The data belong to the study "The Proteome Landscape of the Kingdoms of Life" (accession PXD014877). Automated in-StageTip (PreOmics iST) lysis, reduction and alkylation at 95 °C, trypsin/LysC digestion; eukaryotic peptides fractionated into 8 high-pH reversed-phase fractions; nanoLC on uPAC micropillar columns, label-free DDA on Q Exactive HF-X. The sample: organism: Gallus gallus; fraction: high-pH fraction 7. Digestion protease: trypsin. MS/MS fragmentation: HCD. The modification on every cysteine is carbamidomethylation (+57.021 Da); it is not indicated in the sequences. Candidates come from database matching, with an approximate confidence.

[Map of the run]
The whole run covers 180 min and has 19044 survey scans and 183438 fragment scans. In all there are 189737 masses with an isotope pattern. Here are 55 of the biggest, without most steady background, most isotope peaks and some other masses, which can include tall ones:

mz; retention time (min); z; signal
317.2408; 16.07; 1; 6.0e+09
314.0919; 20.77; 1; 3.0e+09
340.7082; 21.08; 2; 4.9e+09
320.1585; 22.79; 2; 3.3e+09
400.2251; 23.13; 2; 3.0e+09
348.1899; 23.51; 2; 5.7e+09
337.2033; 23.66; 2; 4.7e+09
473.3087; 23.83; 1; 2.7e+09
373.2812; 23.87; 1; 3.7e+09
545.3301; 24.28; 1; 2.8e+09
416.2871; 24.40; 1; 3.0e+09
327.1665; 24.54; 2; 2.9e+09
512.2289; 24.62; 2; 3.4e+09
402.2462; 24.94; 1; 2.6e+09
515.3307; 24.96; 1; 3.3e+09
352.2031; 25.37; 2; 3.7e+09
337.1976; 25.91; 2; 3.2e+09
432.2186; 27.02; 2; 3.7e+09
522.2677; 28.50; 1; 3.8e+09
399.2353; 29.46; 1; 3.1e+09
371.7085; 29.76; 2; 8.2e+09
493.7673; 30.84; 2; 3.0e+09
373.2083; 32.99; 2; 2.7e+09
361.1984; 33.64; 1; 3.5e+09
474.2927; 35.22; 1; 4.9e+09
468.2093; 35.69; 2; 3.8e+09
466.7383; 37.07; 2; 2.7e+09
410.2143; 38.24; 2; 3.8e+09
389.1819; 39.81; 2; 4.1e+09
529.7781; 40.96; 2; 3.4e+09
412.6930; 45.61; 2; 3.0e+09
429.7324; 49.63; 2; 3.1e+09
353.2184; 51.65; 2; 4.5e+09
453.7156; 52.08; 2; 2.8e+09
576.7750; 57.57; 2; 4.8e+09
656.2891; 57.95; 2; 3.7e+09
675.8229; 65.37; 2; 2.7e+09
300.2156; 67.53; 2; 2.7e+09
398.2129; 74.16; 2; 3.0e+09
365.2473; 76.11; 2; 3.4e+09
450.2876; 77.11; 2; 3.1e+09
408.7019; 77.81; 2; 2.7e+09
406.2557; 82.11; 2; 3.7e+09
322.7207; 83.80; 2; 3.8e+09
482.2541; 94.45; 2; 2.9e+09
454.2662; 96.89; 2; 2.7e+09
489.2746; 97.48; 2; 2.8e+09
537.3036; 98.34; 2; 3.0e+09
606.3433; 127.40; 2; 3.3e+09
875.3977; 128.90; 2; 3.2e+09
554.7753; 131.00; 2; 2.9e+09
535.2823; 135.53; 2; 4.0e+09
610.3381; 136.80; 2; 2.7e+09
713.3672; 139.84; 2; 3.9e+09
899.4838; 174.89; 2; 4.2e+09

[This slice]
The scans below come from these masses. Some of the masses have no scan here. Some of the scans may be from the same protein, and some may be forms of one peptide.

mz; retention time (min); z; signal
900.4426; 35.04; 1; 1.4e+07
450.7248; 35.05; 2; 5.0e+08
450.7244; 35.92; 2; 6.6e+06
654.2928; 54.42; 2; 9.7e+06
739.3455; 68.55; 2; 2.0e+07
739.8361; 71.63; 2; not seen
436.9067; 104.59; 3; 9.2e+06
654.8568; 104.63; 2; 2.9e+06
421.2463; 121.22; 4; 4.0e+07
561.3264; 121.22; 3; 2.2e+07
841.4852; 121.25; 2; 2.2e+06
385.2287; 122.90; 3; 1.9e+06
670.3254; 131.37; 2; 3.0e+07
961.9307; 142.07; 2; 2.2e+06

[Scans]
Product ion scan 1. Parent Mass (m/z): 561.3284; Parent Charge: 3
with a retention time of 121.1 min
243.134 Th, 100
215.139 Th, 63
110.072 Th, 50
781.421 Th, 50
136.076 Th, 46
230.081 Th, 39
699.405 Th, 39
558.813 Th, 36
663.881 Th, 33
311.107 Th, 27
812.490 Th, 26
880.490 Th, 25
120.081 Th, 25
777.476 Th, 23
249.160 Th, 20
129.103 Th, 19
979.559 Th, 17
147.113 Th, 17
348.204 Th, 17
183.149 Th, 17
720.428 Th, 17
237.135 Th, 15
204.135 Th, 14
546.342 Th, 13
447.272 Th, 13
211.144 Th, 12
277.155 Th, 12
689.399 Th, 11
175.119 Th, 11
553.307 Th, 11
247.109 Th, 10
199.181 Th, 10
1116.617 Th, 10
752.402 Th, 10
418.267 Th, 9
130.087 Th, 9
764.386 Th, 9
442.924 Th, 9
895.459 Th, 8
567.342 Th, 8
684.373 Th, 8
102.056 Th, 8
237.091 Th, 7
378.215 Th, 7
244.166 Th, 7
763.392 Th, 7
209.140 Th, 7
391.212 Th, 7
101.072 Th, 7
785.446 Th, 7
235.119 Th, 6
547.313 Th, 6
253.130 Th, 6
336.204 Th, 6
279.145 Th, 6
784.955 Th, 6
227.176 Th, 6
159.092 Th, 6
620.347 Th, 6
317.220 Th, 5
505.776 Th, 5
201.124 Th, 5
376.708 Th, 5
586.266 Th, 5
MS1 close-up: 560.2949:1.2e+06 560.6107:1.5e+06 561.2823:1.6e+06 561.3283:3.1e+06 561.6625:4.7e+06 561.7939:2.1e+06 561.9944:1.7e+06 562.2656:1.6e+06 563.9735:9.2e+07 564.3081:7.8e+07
Peak assignments: 147.113 y1+ +K | 204.135 y2+ +G | 317.220 y3+ +I | 418.267 y4+ +T | 547.313 y5+ +E | 684.373 y6+ +H | 781.421 y7+ +P | 391.212 y7++ | 880.490 y8+ +V | 979.559 y9+ +V | 1116.617 y10+ +H | 558.813 y10++ | 663.881 y12++ +PI | 442.924 y12+++ | 720.428 y13++ +I | 243.134 b2+ +IE | 129.103 y1-H2O+ | 130.087 y1-NH3+ | 201.124 y4-NH3++ | 215.139 a2+ | 183.149 IP-CO internal | 209.140 HV-CO internal | 211.144 IP internal | 235.119 PH internal | 237.135 HV internal | 336.204 HVV internal | 348.204 PIH internal | 447.272 PIHV internal | 546.342 PIHVV internal | 102.056 Imm-E | 110.072 Imm-H
Proposed peptide: IEIPIHVVPHETIGK
How sure: 0.99
Protein: BRCA1/BRCA2-containing complex subunit 3 (BRCC3, A0A8V0YYR2)

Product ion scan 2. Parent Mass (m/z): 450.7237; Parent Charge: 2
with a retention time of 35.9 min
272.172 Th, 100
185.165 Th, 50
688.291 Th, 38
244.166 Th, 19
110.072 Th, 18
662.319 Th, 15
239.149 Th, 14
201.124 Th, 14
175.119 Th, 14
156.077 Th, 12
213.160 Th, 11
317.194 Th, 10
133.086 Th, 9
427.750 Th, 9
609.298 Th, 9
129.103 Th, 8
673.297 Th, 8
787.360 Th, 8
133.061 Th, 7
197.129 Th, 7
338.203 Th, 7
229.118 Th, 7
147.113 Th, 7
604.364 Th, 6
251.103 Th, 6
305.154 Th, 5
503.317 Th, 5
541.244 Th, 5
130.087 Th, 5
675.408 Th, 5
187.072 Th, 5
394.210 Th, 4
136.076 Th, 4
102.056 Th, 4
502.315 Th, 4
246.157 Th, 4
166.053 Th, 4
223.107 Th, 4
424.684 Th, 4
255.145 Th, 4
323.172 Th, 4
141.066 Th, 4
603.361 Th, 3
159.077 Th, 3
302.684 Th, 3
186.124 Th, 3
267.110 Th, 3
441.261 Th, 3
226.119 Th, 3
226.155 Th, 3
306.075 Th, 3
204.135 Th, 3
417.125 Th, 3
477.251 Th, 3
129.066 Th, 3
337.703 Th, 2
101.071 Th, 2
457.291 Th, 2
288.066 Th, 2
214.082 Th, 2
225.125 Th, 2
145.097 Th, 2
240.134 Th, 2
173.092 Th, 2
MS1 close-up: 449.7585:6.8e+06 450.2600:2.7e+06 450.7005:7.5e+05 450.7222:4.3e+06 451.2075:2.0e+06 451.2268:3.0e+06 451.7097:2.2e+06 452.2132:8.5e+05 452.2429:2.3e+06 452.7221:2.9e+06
Peak assignments: 175.119 y1+ +R | 272.172 y2+ +P | 688.291 y6+ | 787.360 y7+ +V | 213.160 b2+ +LV | 255.145 y2-NH3+ | 185.165 a2+ | 159.077 GE-CO internal | 187.072 GE internal | 417.125 GEDD internal | 102.056 Imm-E
Proposed peptide: LVGEDDPR
How sure: 0.95
Protein: Prefoldin subunit 2 (LOC121107545, A0A8V1AH30)

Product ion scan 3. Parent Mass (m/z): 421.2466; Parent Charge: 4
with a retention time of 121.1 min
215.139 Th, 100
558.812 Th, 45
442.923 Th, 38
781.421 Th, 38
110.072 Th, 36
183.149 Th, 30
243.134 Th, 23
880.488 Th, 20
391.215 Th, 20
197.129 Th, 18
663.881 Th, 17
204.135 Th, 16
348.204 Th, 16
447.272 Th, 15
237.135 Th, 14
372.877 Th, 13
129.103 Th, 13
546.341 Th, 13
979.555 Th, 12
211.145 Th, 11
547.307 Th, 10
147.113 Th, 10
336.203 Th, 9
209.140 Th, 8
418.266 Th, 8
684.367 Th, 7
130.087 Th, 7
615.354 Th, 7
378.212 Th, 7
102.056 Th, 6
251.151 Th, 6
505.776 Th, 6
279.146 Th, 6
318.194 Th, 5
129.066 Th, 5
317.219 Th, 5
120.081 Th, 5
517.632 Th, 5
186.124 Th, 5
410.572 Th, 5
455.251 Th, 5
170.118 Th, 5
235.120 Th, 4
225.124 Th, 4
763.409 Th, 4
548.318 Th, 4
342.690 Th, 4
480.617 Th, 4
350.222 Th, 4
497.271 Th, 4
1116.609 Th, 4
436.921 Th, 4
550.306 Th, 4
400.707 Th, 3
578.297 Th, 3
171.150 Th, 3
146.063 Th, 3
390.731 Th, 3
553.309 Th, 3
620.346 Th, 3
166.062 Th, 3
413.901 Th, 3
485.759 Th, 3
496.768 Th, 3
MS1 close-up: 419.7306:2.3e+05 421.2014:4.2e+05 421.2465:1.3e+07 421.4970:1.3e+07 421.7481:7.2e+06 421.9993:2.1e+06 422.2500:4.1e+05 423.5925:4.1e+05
Same neutral mass as scan 1, at another charge and at about the same time. Shared peaks include scan 1's y7+, y7++, y8+, y9+, y10+, y10++, y12++ and y12+++.
Peak assignments: 147.113 y1+ +K | 204.135 y2+ +G | 317.219 y3+ +I | 418.266 y4+ +T | 547.307 y5+ +E | 684.367 y6+ +H | 342.690 y6++ | 781.421 y7+ +P | 391.215 y7++ | 880.488 y8+ +V | 979.555 y9+ +V | 1116.609 y10+ +H | 558.812 y10++ | 372.877 y10+++ | 615.354 y11++ +I | 410.572 y11+++ | 663.881 y12++ +P | 442.923 y12+++ | 480.617 y13+++ +I | 243.134 b2+ +IE | 129.103 y1-H2O+ | 130.087 y1-NH3+ | 186.124 y2-H2O+ | 763.409 y7-H2O+ | 225.124 b2-H2O+ | 215.139 a2+ | 183.149 IP-CO internal | 197.129 VP internal | 209.140 HV-CO internal | 211.145 IP internal | 235.120 PH internal | 237.135 HV internal | 251.151 IH internal | 336.203 HVV internal | 348.204 PIH internal | 350.222 IHV internal | 447.272 PIHV internal | 546.341 PIHVV internal | 578.297 PHETI internal | 102.056 Imm-E | 110.072 Imm-H
Proposed peptide: IEIPIHVVPHETIGK
How sure: 0.99
Protein: BRCA1/BRCA2-containing complex subunit 3 (BRCC3, A0A8V0YYR2)

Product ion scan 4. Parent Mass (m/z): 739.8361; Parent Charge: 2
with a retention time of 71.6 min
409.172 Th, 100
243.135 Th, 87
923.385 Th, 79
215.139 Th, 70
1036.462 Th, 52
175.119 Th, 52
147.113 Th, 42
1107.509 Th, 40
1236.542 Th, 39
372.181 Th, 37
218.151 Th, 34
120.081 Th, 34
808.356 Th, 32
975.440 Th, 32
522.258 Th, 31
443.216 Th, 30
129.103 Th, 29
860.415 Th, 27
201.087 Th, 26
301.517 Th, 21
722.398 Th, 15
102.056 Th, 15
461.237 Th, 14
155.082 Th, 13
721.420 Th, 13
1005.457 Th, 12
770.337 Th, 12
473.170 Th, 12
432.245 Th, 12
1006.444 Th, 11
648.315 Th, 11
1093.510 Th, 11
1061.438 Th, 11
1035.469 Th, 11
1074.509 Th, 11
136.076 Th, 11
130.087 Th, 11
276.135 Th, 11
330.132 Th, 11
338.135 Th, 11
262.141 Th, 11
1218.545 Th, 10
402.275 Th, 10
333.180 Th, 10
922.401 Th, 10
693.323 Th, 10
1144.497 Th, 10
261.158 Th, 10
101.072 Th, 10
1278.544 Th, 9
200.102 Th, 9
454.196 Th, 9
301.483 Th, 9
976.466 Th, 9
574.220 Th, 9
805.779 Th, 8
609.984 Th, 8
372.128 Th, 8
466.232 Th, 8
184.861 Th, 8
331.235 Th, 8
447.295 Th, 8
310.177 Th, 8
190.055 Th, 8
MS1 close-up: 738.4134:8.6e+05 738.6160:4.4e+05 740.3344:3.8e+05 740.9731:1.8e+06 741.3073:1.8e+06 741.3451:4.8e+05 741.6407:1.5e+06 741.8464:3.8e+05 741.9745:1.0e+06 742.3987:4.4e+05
Peak assignments: 147.113 y1+ +K | 432.245 y4+ +N(deam)AV | 693.323 y6+ +CT | 808.356 y7+ +D | 923.385 y8+ +D | 1036.462 y9+ +I | 1107.509 y10+ +A | 1236.542 y11+ +E | 243.135 b2+ +LE | 372.181 b3+ +E | 443.216 b4+ +A | 129.103 y1-H2O+ | 130.087 y1-NH3+ | 1218.545 y11-H2O+ | 215.139 a2+ | 201.087 EA internal | 330.132 EEA internal | 102.056 Imm-E
Proposed peptide: LEEAIDDCTN(deam)AVK
How sure: 0.90
Protein: DnaJ homolog subfamily C member 7 (DNAJC7, A0A8V0ZT85)

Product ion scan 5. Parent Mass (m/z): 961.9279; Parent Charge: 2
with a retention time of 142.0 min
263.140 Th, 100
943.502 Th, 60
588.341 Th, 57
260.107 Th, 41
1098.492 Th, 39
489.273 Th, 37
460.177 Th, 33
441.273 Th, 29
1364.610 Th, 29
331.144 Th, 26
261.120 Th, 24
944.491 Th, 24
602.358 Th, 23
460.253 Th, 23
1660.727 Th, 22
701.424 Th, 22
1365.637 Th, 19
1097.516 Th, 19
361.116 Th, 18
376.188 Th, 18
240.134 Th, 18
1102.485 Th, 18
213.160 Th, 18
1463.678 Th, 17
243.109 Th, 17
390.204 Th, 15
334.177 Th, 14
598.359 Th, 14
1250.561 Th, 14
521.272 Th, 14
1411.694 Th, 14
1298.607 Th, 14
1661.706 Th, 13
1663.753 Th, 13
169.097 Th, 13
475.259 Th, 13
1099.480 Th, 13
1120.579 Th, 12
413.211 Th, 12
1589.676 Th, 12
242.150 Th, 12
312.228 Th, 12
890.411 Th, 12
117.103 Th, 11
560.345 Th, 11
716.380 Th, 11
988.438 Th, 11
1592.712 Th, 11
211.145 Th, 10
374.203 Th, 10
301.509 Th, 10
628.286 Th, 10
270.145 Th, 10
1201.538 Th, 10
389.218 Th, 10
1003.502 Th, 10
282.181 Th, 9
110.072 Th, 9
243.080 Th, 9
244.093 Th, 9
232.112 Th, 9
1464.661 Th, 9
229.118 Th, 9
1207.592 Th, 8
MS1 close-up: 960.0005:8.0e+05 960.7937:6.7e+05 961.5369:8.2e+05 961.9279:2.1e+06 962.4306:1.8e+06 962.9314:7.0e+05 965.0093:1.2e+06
Peak assignments: 263.140 y2+ +PF | 334.177 y3+ +A | 890.411 y8+ | 1003.502 y9+ +L | 1250.561 y11+ +SC | 1364.610 y12+ +N | 1463.678 y13+ +V | 1592.712 y14+ +E | 1663.753 y15+ +A | 260.107 b2+ +VC | 331.144 b3+ +A | 1589.676 b14+ | 1660.727 b15+ +A | 232.112 a2+ | 361.116 CAE internal | 110.072 Imm-H
Proposed peptide: VCAEVNSCLSQHGFAPF
How sure: 0.99
Protein: T-complex 11 like 1 (TCP11L1, A0A8V0ZIR8)

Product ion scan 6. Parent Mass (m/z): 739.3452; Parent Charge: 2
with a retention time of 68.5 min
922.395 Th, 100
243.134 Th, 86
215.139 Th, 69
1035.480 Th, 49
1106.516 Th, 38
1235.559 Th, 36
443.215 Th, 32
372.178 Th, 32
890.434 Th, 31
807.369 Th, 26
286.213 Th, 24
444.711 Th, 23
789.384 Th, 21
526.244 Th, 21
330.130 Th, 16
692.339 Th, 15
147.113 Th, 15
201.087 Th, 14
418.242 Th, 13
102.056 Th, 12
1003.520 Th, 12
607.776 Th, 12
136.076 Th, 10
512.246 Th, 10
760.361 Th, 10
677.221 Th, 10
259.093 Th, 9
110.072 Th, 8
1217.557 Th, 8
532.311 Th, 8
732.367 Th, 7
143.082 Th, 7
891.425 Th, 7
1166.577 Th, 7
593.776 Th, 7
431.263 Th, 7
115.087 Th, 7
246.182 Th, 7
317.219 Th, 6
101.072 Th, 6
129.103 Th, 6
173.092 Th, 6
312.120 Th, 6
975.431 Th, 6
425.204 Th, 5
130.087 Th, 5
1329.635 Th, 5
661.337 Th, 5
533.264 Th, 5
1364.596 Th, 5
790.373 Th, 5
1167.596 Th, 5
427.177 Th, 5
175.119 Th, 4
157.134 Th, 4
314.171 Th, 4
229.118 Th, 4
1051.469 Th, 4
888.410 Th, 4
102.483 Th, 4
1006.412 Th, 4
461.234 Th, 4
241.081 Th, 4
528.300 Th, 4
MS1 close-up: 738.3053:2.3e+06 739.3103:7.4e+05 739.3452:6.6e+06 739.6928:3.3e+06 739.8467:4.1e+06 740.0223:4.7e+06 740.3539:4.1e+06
Compared with scan 4, the neutral mass is about 0.98 Da lighter. Shared peaks include scan 4's b2+, b3+, b4+ and y1+. Moved by the same mass: that scan's y4+ to 431.263, y6+ to 692.339, y7+ to 807.369, y8+ to 922.395, y9+ to 1035.480.
Peak assignments: 147.113 y1+ +K | 246.182 y2+ +V | 317.219 y3+ +A | 431.263 y4+ +N | 532.311 y5+ +T | 692.339 y6+ +C | 807.369 y7+ +D | 922.395 y8+ +D | 1035.480 y9+ +I | 1106.516 y10+ +A | 1235.559 y11+ +E | 1364.596 y12+ +E | 243.134 b2+ +LE | 372.178 b3+ +E | 443.215 b4+ +A | 129.103 y1-H2O+ | 130.087 y1-NH3+ | 1217.557 y11-H2O+ | 425.204 b4-H2O+ | 215.139 a2+ | 173.092 EA-CO internal | 201.087 EA internal | 229.118 ID internal | 241.081 EE-H2O internal | 259.093 EE internal | 312.120 EEA-H2O internal | 314.171 EAI internal | 330.130 EEA internal | 102.056 Imm-E
Proposed peptide: LEEAIDDCTNAVK
How sure: 0.99
Protein: DnaJ homolog subfamily C member 7 (DNAJC7, A0A8V0ZT85)
Probably co-isolated: MASHPVHQYYLTGAQDGSVR (3+), giving 175.119 y1+ | 418.242 y4+ | 427.177 b4+ | 732.367 y7+ | 760.361 b7+ | 789.384 y8+ | 888.410 b8+ | 890.434 y9+ | 1003.520 y10+ | 1166.577 y11+

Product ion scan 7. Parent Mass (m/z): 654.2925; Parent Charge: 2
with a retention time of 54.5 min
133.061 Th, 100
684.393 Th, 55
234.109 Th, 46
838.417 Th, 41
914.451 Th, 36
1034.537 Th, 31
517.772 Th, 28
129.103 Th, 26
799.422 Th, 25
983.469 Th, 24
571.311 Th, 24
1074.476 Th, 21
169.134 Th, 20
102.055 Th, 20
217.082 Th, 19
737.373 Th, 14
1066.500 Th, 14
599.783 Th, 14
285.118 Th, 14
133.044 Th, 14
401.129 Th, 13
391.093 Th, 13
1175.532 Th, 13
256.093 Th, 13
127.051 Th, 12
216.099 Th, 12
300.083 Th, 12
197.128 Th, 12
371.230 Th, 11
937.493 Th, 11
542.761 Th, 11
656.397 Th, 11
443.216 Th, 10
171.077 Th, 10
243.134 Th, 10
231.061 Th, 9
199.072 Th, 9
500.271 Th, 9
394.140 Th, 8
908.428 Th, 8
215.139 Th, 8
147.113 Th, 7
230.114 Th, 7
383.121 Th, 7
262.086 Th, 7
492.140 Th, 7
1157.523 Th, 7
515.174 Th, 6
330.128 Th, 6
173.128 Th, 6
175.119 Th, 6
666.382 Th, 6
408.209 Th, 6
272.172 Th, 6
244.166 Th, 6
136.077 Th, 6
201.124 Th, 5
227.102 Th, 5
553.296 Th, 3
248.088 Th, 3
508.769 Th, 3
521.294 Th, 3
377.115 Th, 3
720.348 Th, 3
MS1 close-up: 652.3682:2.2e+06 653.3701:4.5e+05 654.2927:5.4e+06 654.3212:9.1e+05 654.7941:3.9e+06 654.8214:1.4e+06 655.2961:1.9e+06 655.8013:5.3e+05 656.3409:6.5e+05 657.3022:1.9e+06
Peak assignments: 133.061 y1+ +N | 234.109 y2+ +T | 394.140 y3+ +C | 371.230 b3+ +KLE | 500.271 b4+ +E | 571.311 b5+ +A | 684.393 b6+ +I | 799.422 b7+ +D | 914.451 b8+ +D | 1074.476 b9+ +C | 1175.532 b10+ +T | 216.099 y2-H2O+ | 217.082 y2-NH3+ | 377.115 y3-NH3+ | 492.140 y4-NH3+ | 553.296 b5-H2O+ | 666.382 b6-H2O+ | 1157.523 b10-H2O+ | 656.397 a6+ | 215.139 LE-CO internal | 231.061 DD internal | 243.134 LE internal | 262.086 CT internal | 330.128 EEA internal | 391.093 DDC internal | 443.216 LEEA internal | 102.055 Imm-E | 133.044 Imm-C(cam)
Proposed peptide: KLEEAIDDCTN
How sure: 0.99
Protein: DnaJ homolog subfamily C member 7 (DNAJC7, A0A8V0ZT85)

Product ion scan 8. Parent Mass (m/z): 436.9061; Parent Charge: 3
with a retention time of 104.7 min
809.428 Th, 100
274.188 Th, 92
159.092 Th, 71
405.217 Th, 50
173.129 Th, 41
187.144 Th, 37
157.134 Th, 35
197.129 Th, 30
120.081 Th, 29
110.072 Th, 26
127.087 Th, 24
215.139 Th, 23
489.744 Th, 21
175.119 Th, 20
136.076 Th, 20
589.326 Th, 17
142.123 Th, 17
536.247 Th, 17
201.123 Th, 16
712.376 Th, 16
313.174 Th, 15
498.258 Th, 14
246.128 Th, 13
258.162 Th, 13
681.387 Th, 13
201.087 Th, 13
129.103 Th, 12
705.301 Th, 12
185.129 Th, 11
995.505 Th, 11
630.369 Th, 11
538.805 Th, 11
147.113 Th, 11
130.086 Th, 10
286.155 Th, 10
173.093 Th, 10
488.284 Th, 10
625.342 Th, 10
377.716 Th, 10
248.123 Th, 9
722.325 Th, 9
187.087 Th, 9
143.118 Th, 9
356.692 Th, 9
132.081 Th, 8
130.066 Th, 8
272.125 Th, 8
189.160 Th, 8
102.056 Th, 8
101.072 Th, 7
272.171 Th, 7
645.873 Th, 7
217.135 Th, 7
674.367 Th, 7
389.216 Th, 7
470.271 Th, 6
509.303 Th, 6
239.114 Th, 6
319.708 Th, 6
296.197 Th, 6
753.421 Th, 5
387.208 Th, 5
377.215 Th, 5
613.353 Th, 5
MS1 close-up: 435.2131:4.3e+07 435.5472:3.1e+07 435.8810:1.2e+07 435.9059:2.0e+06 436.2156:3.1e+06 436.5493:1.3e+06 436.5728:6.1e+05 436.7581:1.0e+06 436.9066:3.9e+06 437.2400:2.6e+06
Peak assignments: 175.119 y1+ +R | 274.188 y2+ +V | 389.216 y3+ +D | 488.284 y4+ +V | 625.342 y5+ +H | 313.174 y5++ | 712.376 y6+ +S | 356.692 y6++ | 809.428 y7+ +P | 405.217 y7++ | 995.505 y8+ +W | 498.258 y8++ | 215.139 b2+ +IT | 470.271 y4-H2O+ | 489.744 y8-NH3++ | 197.129 b2-H2O+ | 296.197 b3-H2O+ | 187.144 a2+ | 173.129 TV-CO internal | 201.123 TV internal | 258.162 VW-CO internal | 286.155 VW internal | 536.247 PSHVD internal | 110.072 Imm-H | 159.092 Imm-W
Proposed peptide: ITVWPSHVDVR
How sure: 0.99
Protein: BRCA1/BRCA2-containing complex subunit 3 (BRCC3, A0A8V0YYR2) (or a close relative)

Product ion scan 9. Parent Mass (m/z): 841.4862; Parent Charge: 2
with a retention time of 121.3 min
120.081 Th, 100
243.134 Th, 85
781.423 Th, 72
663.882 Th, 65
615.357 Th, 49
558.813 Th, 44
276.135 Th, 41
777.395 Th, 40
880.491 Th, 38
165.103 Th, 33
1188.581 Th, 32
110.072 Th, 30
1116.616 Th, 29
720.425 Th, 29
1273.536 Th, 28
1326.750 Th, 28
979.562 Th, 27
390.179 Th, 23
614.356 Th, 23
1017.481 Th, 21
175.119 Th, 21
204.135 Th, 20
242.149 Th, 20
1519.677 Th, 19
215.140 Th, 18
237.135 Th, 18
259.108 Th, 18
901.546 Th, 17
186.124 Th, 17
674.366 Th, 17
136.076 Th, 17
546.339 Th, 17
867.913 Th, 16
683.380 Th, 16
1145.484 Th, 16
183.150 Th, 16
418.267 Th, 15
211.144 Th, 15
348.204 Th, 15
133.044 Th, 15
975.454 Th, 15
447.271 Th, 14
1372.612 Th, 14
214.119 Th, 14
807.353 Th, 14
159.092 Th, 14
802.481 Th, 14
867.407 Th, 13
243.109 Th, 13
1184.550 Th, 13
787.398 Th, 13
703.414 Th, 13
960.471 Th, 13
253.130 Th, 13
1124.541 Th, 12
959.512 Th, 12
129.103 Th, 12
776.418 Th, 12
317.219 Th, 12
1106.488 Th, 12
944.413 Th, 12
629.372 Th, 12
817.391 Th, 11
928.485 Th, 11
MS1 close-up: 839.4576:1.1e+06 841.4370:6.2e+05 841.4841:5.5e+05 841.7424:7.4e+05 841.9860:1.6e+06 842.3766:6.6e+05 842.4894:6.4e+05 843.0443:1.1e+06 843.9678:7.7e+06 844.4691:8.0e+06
The same neutral mass as scan 3, in a different charge state and at about the same time. Shared peaks include scan 3's y4+, y7+, y8+, y9+, y10+, y10++, y11++ and y12++.
Peak assignments: 204.135 y2+ +GK | 317.219 y3+ +I | 418.267 y4+ +T | 781.423 y7+ +PHE | 880.491 y8+ +V | 979.562 y9+ +V | 1116.616 y10+ +H | 558.813 y10++ | 615.357 y11++ +I | 1326.750 y12+ +P | 663.882 y12++ | 720.425 y13++ +I | 243.134 b2+ +IE | 703.414 b6+ | 802.481 b7+ +V | 901.546 b8+ +V | 683.380 b12++ | 129.103 y1-H2O+ | 186.124 y2-H2O+ | 674.366 b12-H2O++ | 215.140 a2+ | 183.150 IP-CO internal | 211.144 IP internal | 237.135 HV internal | 348.204 PIH internal | 447.271 PIHV internal | 546.339 PIHVV internal | 110.072 Imm-H
Proposed peptide: IEIPIHVVPHETIGK
How sure: 0.99
Protein: BRCA1/BRCA2-containing complex subunit 3 (BRCC3, A0A8V0YYR2)
Probably co-isolated: FQNVNSVTLFVQSNHGDEETTR (3+), giving 175.119 y1+ | 276.135 b2+ | 390.179 b3+ | 807.353 y7+ | 944.413 y8+ | 1145.484 y10+ | 1273.536 y11+ | 1372.612 y12+ | 1519.677 y13+

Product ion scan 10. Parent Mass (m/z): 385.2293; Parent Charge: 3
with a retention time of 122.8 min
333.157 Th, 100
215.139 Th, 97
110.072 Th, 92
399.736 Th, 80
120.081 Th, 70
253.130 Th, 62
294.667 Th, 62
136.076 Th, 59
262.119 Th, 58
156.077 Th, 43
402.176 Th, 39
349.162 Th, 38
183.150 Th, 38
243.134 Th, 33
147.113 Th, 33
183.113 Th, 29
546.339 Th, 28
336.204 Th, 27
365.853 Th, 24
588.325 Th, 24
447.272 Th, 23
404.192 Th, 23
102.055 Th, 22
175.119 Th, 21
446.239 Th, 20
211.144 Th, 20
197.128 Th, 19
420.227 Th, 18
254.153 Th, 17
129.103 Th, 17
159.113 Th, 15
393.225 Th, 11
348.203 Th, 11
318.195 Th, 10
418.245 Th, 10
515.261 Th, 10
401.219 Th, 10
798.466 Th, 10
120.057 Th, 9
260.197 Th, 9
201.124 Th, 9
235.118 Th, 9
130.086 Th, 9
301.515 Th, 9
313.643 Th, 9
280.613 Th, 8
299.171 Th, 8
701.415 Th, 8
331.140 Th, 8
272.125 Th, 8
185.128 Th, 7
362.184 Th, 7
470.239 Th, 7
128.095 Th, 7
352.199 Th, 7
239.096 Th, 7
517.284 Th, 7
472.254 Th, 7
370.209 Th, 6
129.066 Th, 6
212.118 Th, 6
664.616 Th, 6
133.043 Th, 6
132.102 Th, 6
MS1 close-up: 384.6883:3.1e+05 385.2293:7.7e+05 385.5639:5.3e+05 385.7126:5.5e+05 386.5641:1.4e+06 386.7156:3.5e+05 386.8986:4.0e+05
Compared with scan 3, this peptide measures about 528.29 Da lighter. Shared peaks include that scan's b2+. Moved by the same mass, divided by the ion's charge: that scan's y6+ to 156.077 (y1+ here), y7+ to 253.130 (y2+ here), y8+ to 352.199 (y3+ here), y10+ to 588.325 (y5+ here), y10++ to 294.667 (y5++ here).
Peak assignments: 156.077 y1+ +H | 253.130 y2+ +P | 352.199 y3+ +V | 588.325 y5+ +HV | 294.667 y5++ | 701.415 y6+ +I | 798.466 y7+ +P | 399.736 y7++ | 243.134 b2+ +IE | 235.118 y2-H2O+ | 215.139 a2+ | 336.204 HVV internal | 348.203 PIH internal | 447.272 PIHV internal | 546.339 PIHVV internal | 102.055 Imm-E | 110.072 Imm-H
Proposed peptide: IEIPIHVVPH
How sure: 0.99
Protein: BRCA1/BRCA2-containing complex subunit 3 (BRCC3, A0A8V0YYR2)

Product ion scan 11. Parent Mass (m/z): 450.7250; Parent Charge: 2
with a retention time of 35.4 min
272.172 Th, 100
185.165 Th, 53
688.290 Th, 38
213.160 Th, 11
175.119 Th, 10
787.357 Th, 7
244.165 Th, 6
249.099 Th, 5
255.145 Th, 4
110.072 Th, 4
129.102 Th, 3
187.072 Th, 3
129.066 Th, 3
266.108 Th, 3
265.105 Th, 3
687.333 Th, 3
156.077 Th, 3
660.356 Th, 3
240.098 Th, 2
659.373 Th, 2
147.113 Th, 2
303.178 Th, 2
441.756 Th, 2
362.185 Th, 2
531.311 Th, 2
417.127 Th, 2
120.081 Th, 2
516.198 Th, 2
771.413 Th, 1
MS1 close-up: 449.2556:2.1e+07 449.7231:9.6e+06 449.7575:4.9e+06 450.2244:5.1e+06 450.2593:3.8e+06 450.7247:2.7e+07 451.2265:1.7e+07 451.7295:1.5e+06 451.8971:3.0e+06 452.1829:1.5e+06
The same precursor as scan 2. Recurring here: scan 2's b2+, y1+, y2+, y6+ and y7+.
Peak assignments: 175.119 y1+ +R | 272.172 y2+ +P | 688.290 y6+ | 787.357 y7+ +V | 213.160 b2+ +LV | 255.145 y2-NH3+ | 185.165 a2+ | 187.072 GE internal | 417.127 GEDD internal
Proposed peptide: LVGEDDPR
How sure: 0.95
Protein: Prefoldin subunit 2 (LOC121107545, A0A8V1AH30)

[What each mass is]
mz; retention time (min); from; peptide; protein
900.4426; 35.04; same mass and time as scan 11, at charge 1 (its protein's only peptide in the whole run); LVGEDDPR; Prefoldin subunit 2 (A0A8V1AH30) (rests on one peptide)
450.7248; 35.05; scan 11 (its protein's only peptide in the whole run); LVGEDDPR; Prefoldin subunit 2 (A0A8V1AH30) (rests on one peptide)
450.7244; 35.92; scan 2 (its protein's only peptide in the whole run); LVGEDDPR; Prefoldin subunit 2 (A0A8V1AH30) (rests on one peptide)
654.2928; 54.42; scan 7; KLEEAIDDCTN; DNAJC7
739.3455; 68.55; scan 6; LEEAIDDCTNAVK; DNAJC7
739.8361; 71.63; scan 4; LEEAIDDCTN(deam)AVK; DNAJC7
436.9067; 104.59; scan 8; ITVWPSHVDVR; BRCC3 (or a close relative)
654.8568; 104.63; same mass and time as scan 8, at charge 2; ITVWPSHVDVR; BRCC3 (or a close relative)
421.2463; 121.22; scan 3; IEIPIHVVPHETIGK; BRCC3
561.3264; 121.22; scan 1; IEIPIHVVPHETIGK; BRCC3
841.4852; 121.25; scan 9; IEIPIHVVPHETIGK; BRCC3
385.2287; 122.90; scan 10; IEIPIHVVPH; BRCC3
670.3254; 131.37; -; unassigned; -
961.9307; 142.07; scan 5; VCAEVNSCLSQHGFAPF; TCP11L1

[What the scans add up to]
- Scans 1, 3, 8, 9 and 10: 3 peptides of BRCA1/BRCA2-containing complex subunit 3 (BRCC3, A0A8V0YYR2). These scans cover residues 97-107 and 157-171 of its 261 residues. 1 of the peptides could also come from a close relative.
- Scans 4, 6 and 7: 2 peptides of DnaJ homolog subfamily C member 7 (DNAJC7, A0A8V0ZT85). These scans cover residues 311-324 of its 496 residues.